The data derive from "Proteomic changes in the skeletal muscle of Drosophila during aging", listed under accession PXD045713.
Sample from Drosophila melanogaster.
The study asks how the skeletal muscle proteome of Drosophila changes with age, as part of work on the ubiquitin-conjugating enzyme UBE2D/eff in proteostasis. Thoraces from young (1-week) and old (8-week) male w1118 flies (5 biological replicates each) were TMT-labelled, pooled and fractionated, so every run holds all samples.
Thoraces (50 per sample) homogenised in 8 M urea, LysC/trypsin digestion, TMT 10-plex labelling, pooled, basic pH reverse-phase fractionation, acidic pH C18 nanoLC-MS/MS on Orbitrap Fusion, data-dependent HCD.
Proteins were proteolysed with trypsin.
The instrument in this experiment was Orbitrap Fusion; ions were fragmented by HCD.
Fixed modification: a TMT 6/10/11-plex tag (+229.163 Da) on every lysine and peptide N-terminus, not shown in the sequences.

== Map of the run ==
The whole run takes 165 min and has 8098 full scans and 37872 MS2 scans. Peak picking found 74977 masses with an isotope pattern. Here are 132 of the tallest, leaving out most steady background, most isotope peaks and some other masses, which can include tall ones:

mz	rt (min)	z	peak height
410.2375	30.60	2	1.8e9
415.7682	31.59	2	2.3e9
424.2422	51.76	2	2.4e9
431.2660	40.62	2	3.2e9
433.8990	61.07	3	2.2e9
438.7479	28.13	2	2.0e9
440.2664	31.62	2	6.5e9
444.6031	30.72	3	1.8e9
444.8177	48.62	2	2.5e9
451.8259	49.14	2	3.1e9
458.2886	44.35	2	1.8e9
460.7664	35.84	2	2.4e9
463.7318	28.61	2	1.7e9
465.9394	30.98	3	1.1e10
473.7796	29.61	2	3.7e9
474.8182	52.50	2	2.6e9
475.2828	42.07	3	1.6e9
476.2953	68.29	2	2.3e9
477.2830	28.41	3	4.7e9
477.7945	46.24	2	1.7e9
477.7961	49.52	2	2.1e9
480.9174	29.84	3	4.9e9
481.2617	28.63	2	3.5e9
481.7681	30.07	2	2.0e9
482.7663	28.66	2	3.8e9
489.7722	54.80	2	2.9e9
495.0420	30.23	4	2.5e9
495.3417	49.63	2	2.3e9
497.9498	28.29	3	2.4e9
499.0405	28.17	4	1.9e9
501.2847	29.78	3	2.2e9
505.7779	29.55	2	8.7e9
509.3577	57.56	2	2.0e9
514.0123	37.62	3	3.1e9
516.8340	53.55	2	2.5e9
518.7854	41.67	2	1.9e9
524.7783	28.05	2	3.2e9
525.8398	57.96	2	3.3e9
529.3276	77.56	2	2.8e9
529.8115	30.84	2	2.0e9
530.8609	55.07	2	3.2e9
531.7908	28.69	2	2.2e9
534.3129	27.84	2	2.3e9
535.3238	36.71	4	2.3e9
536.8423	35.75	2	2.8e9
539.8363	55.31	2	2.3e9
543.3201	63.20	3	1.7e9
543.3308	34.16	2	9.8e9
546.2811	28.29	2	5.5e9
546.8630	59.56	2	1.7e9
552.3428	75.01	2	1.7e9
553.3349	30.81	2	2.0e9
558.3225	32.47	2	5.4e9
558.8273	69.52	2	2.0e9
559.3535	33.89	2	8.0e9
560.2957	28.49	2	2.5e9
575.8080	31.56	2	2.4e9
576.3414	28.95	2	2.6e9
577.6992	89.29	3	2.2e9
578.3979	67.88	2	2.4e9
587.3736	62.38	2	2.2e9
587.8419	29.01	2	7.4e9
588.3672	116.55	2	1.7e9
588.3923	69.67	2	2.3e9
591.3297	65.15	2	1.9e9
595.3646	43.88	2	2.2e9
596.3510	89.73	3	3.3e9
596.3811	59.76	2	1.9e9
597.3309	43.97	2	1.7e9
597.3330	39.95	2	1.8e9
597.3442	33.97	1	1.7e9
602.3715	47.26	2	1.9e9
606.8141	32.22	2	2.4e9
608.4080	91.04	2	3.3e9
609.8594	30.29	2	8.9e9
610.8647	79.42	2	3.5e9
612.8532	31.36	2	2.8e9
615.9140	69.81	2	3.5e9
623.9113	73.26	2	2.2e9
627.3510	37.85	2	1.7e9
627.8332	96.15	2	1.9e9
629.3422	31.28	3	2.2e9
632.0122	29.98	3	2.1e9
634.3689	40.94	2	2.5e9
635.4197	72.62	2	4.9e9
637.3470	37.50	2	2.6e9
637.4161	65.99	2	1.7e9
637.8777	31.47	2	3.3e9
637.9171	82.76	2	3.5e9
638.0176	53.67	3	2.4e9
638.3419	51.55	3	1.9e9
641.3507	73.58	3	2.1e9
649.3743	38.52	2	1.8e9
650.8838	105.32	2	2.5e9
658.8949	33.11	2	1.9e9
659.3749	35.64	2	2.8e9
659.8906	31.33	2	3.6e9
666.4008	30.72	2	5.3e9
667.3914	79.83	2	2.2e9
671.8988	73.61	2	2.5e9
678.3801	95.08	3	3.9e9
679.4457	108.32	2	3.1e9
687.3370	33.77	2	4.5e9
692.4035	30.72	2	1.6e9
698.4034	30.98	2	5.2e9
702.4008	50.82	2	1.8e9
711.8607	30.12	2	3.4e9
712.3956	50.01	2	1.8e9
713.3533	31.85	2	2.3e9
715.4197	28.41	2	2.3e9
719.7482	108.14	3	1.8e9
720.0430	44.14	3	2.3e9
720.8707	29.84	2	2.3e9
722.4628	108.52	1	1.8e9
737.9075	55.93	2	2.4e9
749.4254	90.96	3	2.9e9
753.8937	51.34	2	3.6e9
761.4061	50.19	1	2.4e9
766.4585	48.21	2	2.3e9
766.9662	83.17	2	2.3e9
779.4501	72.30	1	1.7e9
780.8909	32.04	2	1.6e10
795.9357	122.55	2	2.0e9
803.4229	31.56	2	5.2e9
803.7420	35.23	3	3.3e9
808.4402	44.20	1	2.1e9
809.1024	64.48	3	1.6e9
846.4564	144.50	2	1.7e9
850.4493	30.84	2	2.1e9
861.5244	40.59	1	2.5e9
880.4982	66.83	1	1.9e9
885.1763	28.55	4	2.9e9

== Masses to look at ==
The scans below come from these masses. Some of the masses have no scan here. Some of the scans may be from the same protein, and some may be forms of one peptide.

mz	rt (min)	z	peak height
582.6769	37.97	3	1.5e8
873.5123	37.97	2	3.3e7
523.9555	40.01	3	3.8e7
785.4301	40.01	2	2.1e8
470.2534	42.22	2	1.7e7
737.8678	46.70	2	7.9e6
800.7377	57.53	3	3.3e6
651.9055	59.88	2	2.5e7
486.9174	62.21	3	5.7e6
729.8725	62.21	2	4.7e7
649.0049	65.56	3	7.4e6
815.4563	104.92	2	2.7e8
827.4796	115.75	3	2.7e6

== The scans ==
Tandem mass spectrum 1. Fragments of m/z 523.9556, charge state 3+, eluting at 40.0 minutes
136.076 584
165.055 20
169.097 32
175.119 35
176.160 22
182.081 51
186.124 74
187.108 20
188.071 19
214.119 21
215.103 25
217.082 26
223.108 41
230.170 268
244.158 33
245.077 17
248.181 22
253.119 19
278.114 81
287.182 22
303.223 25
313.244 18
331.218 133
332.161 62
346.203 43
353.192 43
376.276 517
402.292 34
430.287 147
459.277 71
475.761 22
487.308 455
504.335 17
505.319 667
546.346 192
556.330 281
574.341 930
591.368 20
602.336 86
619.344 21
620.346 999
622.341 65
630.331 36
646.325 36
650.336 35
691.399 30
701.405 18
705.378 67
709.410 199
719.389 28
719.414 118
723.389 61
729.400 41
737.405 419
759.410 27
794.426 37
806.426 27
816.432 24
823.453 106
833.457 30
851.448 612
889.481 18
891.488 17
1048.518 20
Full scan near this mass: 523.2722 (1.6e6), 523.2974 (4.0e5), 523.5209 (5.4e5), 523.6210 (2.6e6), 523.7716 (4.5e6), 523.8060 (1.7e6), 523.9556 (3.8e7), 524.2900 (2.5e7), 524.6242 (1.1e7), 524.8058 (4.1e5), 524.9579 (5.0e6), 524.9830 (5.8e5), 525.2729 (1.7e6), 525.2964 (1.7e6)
Interpreted peaks:
mz,ion
376.276,y(1)
505.319,y(2)
620.346,y(3)
719.414,y(4)
833.457,y(5)
331.218,b(1)
430.287,b(2)
487.308,b(3)
574.341,b(4)
737.405,b(5)
851.448,b(6)
244.158,y(2)-H2O^2+
602.336,y(3)-H2O
701.405,y(4)-H2O
816.432,y(5)-NH3
556.330,b(4)-H2O
719.389,b(5)-H2O
1048.518,b(8)-NH3
303.223,a(1)
402.292,a(2)
546.346,a(4)
709.410,a(5)
823.453,a(6)
186.124,internal NV-CO
187.108,internal VD-CO
214.119,internal NV
215.103,internal VD
217.082,internal DE-CO
245.077,internal DE
278.114,internal YN
136.076,Y immonium
230.170,intact tag
Possible identities: {"TVGSYNVDEK": "very high"}
Source protein: UV excision repair protein RAD23 (Rad23, Q9XZE0)

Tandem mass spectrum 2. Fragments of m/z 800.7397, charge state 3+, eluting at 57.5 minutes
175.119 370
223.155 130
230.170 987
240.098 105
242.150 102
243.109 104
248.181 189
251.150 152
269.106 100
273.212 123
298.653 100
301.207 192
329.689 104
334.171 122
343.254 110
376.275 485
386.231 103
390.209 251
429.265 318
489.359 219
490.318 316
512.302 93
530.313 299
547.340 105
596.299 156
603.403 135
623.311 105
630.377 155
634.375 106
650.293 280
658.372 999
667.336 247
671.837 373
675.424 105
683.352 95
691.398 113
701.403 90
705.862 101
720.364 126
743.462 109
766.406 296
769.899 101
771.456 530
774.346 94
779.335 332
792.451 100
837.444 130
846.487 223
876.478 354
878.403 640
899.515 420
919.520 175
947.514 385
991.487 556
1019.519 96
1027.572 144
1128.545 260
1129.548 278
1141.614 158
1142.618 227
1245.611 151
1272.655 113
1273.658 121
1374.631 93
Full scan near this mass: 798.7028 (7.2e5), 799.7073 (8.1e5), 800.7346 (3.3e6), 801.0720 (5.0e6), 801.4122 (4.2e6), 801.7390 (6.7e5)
Interpreted peaks:
mz,ion
175.119,y(1)
390.209,y(3)
650.293,y(5)
779.335,y(6)
878.403,y(7)
991.487,y(8)
1128.545,y(9)
301.207,b(1)
429.265,b(2)
530.313,b(3)
658.372,b(4)
771.456,b(5)
899.515,b(6)
1027.572,b(7)
1141.614,b(8)
1272.655,b(9)
512.302,b(3)-H2O
273.212,a(1)
630.377,a(4)
743.462,a(5)
223.155,internal HL-CO
242.150,internal QL
243.109,internal QN
251.150,internal HL
269.106,internal MH
230.170,intact tag
1129.548,y(9) iso1
1273.658,b(9) iso1
Possible identities: {"AQTQLQQNMHLVEMESQR": "very high"}
Source protein: Golgin-84 (Golgin84, Q8SZ63)

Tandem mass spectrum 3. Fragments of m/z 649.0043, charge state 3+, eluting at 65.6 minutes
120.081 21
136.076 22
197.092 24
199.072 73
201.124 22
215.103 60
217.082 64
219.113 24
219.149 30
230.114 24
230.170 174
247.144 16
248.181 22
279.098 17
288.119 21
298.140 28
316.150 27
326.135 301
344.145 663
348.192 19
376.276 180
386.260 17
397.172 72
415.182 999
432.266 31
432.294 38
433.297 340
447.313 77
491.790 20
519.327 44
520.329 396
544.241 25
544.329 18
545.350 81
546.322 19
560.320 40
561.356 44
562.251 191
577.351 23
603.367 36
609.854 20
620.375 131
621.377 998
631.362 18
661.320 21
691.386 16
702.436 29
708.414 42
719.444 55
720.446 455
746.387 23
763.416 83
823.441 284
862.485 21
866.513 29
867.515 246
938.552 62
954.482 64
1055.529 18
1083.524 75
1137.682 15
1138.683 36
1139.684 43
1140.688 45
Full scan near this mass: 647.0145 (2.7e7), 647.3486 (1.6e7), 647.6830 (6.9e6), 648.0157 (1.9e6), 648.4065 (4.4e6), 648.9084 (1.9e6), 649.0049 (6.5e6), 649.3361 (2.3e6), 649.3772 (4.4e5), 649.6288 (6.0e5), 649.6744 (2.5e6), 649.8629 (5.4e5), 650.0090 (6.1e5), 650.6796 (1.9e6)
Interpreted peaks:
mz,ion
376.276,y(1)
447.313,y(2)
561.356,y(3)
763.416,y(5)
862.485,y(6)
432.266,b(2)
545.350,b(3)
708.414,b(4)
823.441,b(5)
954.482,b(6)
1083.524,b(7)
544.329,y(3)-NH3
631.362,y(4)-NH3
746.387,y(5)-NH3
1055.529,a(7)
136.076,Y immonium
230.170,intact tag
Possible identities: {"TTLYDMEVDSNAK": "high"}
Source protein: WD repeat domain 62, isoform G (Wdr62, M9PB01)

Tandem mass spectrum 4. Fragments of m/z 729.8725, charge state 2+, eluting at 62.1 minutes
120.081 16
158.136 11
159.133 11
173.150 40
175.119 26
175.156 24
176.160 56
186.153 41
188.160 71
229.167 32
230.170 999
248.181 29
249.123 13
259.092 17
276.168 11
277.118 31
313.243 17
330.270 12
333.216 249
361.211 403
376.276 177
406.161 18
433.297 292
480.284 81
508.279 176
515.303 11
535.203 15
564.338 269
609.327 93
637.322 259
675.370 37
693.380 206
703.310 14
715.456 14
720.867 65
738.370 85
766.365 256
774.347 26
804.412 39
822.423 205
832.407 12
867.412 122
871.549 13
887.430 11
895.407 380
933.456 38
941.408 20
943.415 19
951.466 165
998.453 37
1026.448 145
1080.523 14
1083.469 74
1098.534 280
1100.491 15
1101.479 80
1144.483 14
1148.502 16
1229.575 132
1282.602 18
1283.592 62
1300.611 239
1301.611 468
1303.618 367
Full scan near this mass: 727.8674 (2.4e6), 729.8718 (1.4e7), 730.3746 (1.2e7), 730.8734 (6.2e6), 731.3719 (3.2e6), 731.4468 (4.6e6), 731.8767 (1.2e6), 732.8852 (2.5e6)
Interpreted peaks:
mz,ion
376.276,y(1)
433.297,y(2)
564.338,y(3)
693.380,y(4)
822.423,y(5)
951.466,y(6)
1098.534,y(7)
361.211,b(1)
508.279,b(2)
637.322,b(3)
766.365,b(4)
895.407,b(5)
1026.448,b(6)
1083.469,b(7)
675.370,y(4)-H2O
804.412,y(5)-H2O
933.456,y(6)-H2O
1080.523,y(7)-H2O
333.216,a(1)
480.284,a(2)
609.327,a(3)
738.370,a(4)
867.412,a(5)
998.453,a(6)
720.867,precursor-H2O^2+
249.123,internal FE-CO
259.092,internal EE
277.118,internal FE
406.161,internal FEE
535.203,internal FEEE
120.081,F immonium
230.170,intact tag
Possible identities: {"MFEEEMGK": "very high"}
Source protein: Protein krasavietz (kra, Q9VNE2)

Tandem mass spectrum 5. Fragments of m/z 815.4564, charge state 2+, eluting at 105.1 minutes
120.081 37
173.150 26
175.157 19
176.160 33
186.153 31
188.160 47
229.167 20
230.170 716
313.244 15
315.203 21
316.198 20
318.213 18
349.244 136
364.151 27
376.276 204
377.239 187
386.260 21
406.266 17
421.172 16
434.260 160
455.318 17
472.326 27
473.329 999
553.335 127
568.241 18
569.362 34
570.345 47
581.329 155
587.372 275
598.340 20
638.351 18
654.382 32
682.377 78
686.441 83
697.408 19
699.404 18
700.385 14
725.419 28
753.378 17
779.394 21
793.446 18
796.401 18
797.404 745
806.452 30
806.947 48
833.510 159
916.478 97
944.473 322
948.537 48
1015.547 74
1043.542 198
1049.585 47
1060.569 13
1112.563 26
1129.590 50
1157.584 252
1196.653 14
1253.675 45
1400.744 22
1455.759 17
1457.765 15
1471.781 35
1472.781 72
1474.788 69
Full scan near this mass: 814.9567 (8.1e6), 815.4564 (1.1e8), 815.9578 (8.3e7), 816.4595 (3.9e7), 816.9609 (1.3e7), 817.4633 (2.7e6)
Interpreted peaks:
mz,ion
376.276,y(1)
473.329,y(2)
587.372,y(3)
686.441,y(4)
833.510,y(5)
948.537,y(6)
1049.585,y(7)
1196.653,y(8)
1253.675,y(9)
377.239,b(1)
434.260,b(2)
581.329,b(3)
682.377,b(4)
797.404,b(5)
944.473,b(6)
1043.542,b(7)
1157.584,b(8)
455.318,y(2)-H2O
569.362,y(3)-H2O
570.345,y(3)-NH3
779.394,b(5)-H2O
349.244,a(1)
406.266,a(2)
553.335,a(3)
654.382,a(4)
916.478,a(6)
1015.547,a(7)
1129.590,a(8)
806.452,precursor-H2O^2+
806.947,precursor-NH3^2+
364.151,internal FTD
421.172,internal GFTD
120.081,F immonium
230.170,intact tag
Possible identities: {"FGFTDFVNPK": "very high"}
Source protein: Alcohol dehydrogenase class-3 (Fdh, P46415)

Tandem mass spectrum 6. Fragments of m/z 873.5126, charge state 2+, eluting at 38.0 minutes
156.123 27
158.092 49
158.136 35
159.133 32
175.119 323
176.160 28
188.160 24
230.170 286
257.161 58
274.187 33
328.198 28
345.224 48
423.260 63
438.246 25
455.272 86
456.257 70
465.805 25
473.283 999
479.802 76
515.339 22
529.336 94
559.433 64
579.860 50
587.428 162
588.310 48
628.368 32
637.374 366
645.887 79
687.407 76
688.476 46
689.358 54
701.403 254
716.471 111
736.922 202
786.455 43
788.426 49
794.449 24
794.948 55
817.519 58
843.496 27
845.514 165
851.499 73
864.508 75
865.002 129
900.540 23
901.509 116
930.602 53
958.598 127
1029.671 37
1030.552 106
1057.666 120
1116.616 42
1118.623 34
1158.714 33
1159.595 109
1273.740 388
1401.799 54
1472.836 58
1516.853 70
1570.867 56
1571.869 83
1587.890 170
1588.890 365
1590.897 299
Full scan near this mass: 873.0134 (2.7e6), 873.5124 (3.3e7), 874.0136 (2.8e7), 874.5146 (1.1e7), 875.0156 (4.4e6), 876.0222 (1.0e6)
Interpreted peaks:
mz,ion
175.119,y(1)
274.187,y(2)
345.224,y(3)
473.283,y(4)
588.310,y(5)
689.358,y(6)
788.426,y(7)
901.509,y(8)
1030.552,y(9)
1159.595,y(10)
587.428,b(1)
716.471,b(2)
845.514,b(3)
958.598,b(4)
1057.666,b(5)
529.336,b(5)^2+
1158.714,b(6)
579.860,b(6)^2+
1273.740,b(7)
637.374,b(7)^2+
1401.799,b(8)
701.403,b(8)^2+
1472.836,b(9)
736.922,b(9)^2+
786.455,b(10)^2+
158.092,y(1)-NH3
257.161,y(2)-NH3
328.198,y(3)-NH3
455.272,y(4)-H2O
456.257,y(4)-NH3
628.368,b(7)-H2O^2+
559.433,a(1)
688.476,a(2)
817.519,a(3)
930.602,a(4)
1029.671,a(5)
864.508,precursor-H2O^2+
865.002,precursor-NH3^2+
230.170,intact tag
Possible identities: {"KEELVTDQAVR": "very high"}
Source protein: Protein krasavietz (kra, Q9VNE2)

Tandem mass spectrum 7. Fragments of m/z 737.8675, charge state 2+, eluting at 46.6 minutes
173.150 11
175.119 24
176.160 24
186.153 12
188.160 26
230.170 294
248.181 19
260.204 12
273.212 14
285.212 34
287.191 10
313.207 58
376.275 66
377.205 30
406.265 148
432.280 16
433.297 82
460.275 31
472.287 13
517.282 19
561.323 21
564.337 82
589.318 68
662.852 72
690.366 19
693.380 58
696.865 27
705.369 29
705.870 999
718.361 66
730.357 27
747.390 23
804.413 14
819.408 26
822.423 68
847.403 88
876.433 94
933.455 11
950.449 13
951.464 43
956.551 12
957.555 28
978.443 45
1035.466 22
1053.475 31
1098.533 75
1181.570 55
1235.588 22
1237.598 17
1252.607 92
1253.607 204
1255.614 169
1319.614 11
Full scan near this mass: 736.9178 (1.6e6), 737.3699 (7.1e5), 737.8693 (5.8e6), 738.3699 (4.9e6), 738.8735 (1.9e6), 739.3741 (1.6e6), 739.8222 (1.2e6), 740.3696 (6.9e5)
Compared with scan 4, the neutral mass is about 15.99 Da heavier. The peaks in common include that scan's y(1), y(2), y(3), y(4), y(5), y(6) and y(7). Moved by the same mass: that scan's b(1) to 377.205.
Interpreted peaks:
mz,ion
376.275,y(1)
433.297,y(2)
564.337,y(3)
693.380,y(4)
822.423,y(5)
951.464,y(6)
1098.533,y(7)
377.205,b(1)
804.413,y(5)-H2O
933.455,y(6)-H2O
460.275,b(2)-CH4SO
589.318,b(3)-CH4SO
718.361,b(4)-CH4SO
847.403,b(5)-CH4SO
978.443,b(6)-CH4SO
1035.466,b(7)-CH4SO
705.870,precursor-CH4SO^2+
230.170,intact tag
Possible identities: {"M(+15.99)FEEEMGK": "high"}
Source protein: Protein krasavietz (kra, Q9VNE2)

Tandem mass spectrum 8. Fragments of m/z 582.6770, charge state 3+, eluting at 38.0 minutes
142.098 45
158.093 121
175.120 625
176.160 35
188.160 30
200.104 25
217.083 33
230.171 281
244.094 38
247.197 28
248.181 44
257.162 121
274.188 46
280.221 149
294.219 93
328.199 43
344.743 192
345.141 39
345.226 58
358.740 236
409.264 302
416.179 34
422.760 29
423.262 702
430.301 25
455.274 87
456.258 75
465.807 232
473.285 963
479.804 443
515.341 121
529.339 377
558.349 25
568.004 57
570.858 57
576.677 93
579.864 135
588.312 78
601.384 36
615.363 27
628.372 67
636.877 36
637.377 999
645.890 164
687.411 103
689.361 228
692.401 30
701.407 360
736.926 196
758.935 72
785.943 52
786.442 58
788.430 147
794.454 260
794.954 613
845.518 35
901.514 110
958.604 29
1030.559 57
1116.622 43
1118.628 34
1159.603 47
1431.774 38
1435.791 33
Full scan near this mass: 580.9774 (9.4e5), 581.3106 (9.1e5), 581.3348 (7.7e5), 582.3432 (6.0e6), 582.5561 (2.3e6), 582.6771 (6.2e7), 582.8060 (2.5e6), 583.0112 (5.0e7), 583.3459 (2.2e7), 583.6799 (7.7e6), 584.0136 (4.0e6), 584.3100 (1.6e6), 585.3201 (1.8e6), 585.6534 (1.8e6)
The same neutral mass as scan 6, at another charge and at about the same time. Shared peaks include scan 6's y(3), y(4), y(5), y(6), y(7), y(8), y(9) and y(10).
Interpreted peaks:
mz,ion
175.120,y(1)
274.188,y(2)
345.226,y(3)
473.285,y(4)
588.312,y(5)
689.361,y(6)
788.430,y(7)
901.514,y(8)
1030.559,y(9)
1159.603,y(10)
294.219,b(1)^2+
358.740,b(2)^2+
845.518,b(3)
423.262,b(3)^2+
958.604,b(4)
479.804,b(4)^2+
529.339,b(5)^2+
579.864,b(6)^2+
637.377,b(7)^2+
701.407,b(8)^2+
736.926,b(9)^2+
158.093,y(1)-NH3
257.162,y(2)-NH3
328.199,y(3)-NH3
455.274,y(4)-H2O
456.258,y(4)-NH3
570.858,b(6)-H2O^2+
628.372,b(7)-H2O^2+
692.401,b(8)-H2O^2+
576.677,precursor-H2O^3+
200.104,internal QA
217.083,internal TD
244.094,internal DQ
345.141,internal TDQ
416.179,internal TDQA
230.171,intact tag
Possible identities: {"KEELVTDQAVR": "very high"}
Source protein: Protein krasavietz (kra, Q9VNE2)

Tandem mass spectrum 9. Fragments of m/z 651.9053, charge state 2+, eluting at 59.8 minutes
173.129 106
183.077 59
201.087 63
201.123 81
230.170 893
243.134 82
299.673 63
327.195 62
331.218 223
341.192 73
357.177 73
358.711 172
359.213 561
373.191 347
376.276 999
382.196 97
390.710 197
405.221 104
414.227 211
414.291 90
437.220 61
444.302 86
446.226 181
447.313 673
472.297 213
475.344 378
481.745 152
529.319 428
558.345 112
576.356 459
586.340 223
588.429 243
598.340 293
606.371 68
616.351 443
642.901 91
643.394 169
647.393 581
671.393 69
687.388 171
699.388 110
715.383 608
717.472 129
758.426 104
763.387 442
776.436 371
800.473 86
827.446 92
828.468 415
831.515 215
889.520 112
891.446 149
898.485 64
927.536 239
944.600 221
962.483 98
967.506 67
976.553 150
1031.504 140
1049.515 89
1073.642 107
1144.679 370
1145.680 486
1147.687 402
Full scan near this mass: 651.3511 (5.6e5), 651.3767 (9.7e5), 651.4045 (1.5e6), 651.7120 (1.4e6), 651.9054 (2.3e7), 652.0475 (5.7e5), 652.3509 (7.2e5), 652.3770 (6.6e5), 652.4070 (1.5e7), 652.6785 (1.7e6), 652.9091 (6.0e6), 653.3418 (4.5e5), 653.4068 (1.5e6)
Interpreted peaks:
mz,ion
376.276,y(1)
475.344,y(2)
588.429,y(3)
717.472,y(4)
831.515,y(5)
944.600,y(6)
359.213,b(1)
472.297,b(2)
586.340,b(3)
715.383,b(4)
828.468,b(5)
927.536,b(6)
331.218,a(1)
444.302,a(2)
558.345,a(3)
687.388,a(4)
800.473,a(5)
642.901,precursor-H2O^2+
643.394,precursor-NH3^2+
357.177,internal LNE
230.170,intact tag
Possible identities: {"ELNEIVK": "very high"}
Source protein: Protein krasavietz (kra, Q9VNE2)

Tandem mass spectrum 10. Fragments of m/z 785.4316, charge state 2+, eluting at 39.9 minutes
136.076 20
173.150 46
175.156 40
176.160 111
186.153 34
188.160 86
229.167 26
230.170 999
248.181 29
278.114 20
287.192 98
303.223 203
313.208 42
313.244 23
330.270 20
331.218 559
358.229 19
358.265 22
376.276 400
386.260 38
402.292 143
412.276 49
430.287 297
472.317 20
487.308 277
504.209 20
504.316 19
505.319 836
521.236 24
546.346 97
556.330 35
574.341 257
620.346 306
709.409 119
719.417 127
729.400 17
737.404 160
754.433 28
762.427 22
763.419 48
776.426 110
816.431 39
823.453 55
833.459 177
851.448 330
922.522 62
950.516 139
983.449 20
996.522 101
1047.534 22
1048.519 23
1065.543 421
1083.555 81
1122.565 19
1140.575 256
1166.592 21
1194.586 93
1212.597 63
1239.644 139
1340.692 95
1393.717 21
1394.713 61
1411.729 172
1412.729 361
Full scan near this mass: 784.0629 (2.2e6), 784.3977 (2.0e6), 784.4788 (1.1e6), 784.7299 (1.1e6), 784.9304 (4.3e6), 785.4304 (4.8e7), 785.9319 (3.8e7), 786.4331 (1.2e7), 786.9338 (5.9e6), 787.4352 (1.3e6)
Same neutral mass as scan 1, at another charge and at about the same time. Shared peaks include that scan's b(4), b(5), b(6), y(1), y(2), y(3), y(4) and y(5).
Interpreted peaks:
mz,ion
376.276,y(1)
505.319,y(2)
620.346,y(3)
719.417,y(4)
833.459,y(5)
996.522,y(6)
1083.555,y(7)
1140.575,y(8)
1239.644,y(9)
331.218,b(1)
430.287,b(2)
487.308,b(3)
574.341,b(4)
737.404,b(5)
851.448,b(6)
950.516,b(7)
1065.543,b(8)
1194.586,b(9)
358.265,y(1)-H2O
816.431,y(5)-NH3
1122.565,y(8)-H2O
412.276,b(2)-H2O
556.330,b(4)-H2O
1047.534,b(8)-H2O
1048.519,b(8)-NH3
303.223,a(1)
402.292,a(2)
546.346,a(4)
709.409,a(5)
823.453,a(6)
922.522,a(7)
1166.592,a(9)
776.426,precursor-H2O^2+
278.114,internal YN
136.076,Y immonium
230.170,intact tag
Possible identities: {"TVGSYNVDEK": "very high"}
Source protein: UV excision repair protein RAD23 (Rad23, Q9XZE0)

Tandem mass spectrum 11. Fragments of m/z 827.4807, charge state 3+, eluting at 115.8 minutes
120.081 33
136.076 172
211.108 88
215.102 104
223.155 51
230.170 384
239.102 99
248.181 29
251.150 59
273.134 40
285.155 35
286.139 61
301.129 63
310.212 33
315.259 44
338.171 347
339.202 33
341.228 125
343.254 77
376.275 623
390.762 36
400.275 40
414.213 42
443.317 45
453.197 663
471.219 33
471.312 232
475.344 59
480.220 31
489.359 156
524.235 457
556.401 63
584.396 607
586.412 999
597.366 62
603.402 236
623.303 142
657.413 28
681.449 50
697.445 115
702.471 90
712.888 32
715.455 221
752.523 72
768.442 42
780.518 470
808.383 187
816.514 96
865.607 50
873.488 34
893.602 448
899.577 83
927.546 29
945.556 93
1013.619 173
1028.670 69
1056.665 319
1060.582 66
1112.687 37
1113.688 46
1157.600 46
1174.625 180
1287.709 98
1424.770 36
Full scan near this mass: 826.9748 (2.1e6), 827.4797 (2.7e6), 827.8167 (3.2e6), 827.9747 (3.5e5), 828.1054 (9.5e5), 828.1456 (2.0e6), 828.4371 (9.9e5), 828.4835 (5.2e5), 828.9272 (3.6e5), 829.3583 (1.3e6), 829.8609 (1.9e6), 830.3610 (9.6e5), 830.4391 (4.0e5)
Interpreted peaks:
mz,ion
376.275,y(1)
489.359,y(2)
603.402,y(3)
702.471,y(4)
816.514,y(5)
945.556,y(6)
1060.582,y(7)
1174.625,y(8)
1287.709,y(9)
1424.770,y(10)
712.888,y(10)^2+
343.254,b(1)
400.275,b(2)
471.312,b(3)
584.396,b(4)
681.449,b(5)
780.518,b(6)
893.602,b(7)
1056.665,b(8)
597.366,b(9)^2+
768.442,b(12)^2+
927.546,y(6)-H2O
1157.600,y(8)-NH3
315.259,a(1)
443.317,a(3)
556.401,a(4)
752.523,a(6)
865.607,a(7)
1028.670,a(8)
223.155,internal HL-CO
251.150,internal HL
273.134,internal YH-CO
301.129,internal YH
310.212,internal LPV
339.202,internal GALP
414.213,internal LYH
480.220,internal HLND
136.076,Y immonium
230.170,intact tag
Possible identities: {"LGALPVLYHLNDENVNLK": "very high"}
Source protein: Protein 60A (gbb, P27091)

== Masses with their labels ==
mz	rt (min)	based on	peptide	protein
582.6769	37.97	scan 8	KEELVTDQAVR	kra
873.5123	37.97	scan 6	KEELVTDQAVR	kra
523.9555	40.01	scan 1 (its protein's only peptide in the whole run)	TVGSYNVDEK	Rad23 (rests on one peptide)
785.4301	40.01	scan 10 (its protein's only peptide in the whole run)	TVGSYNVDEK	Rad23 (rests on one peptide)
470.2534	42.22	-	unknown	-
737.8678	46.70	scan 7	M(+15.99)FEEEMGK	kra
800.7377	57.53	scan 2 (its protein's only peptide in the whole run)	AQTQLQQNMHLVEMESQR	Golgin84 (rests on one peptide)
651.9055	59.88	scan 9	ELNEIVK	kra
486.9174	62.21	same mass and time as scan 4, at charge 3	MFEEEMGK	kra
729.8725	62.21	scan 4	MFEEEMGK	kra
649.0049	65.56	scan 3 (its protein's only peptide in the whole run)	TTLYDMEVDSNAK	Wdr62 (rests on one peptide)
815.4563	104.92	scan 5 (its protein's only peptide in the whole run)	FGFTDFVNPK	Fdh (rests on one peptide)
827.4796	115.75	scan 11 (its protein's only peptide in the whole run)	LGALPVLYHLNDENVNLK	gbb (rests on one peptide)

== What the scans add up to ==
- Scans 4, 6, 7, 8 and 9: 3 peptides of Protein krasavietz (kra, Q9VNE2). These scans cover residues 128-135, 238-244 and 310-320 of its 422 residues.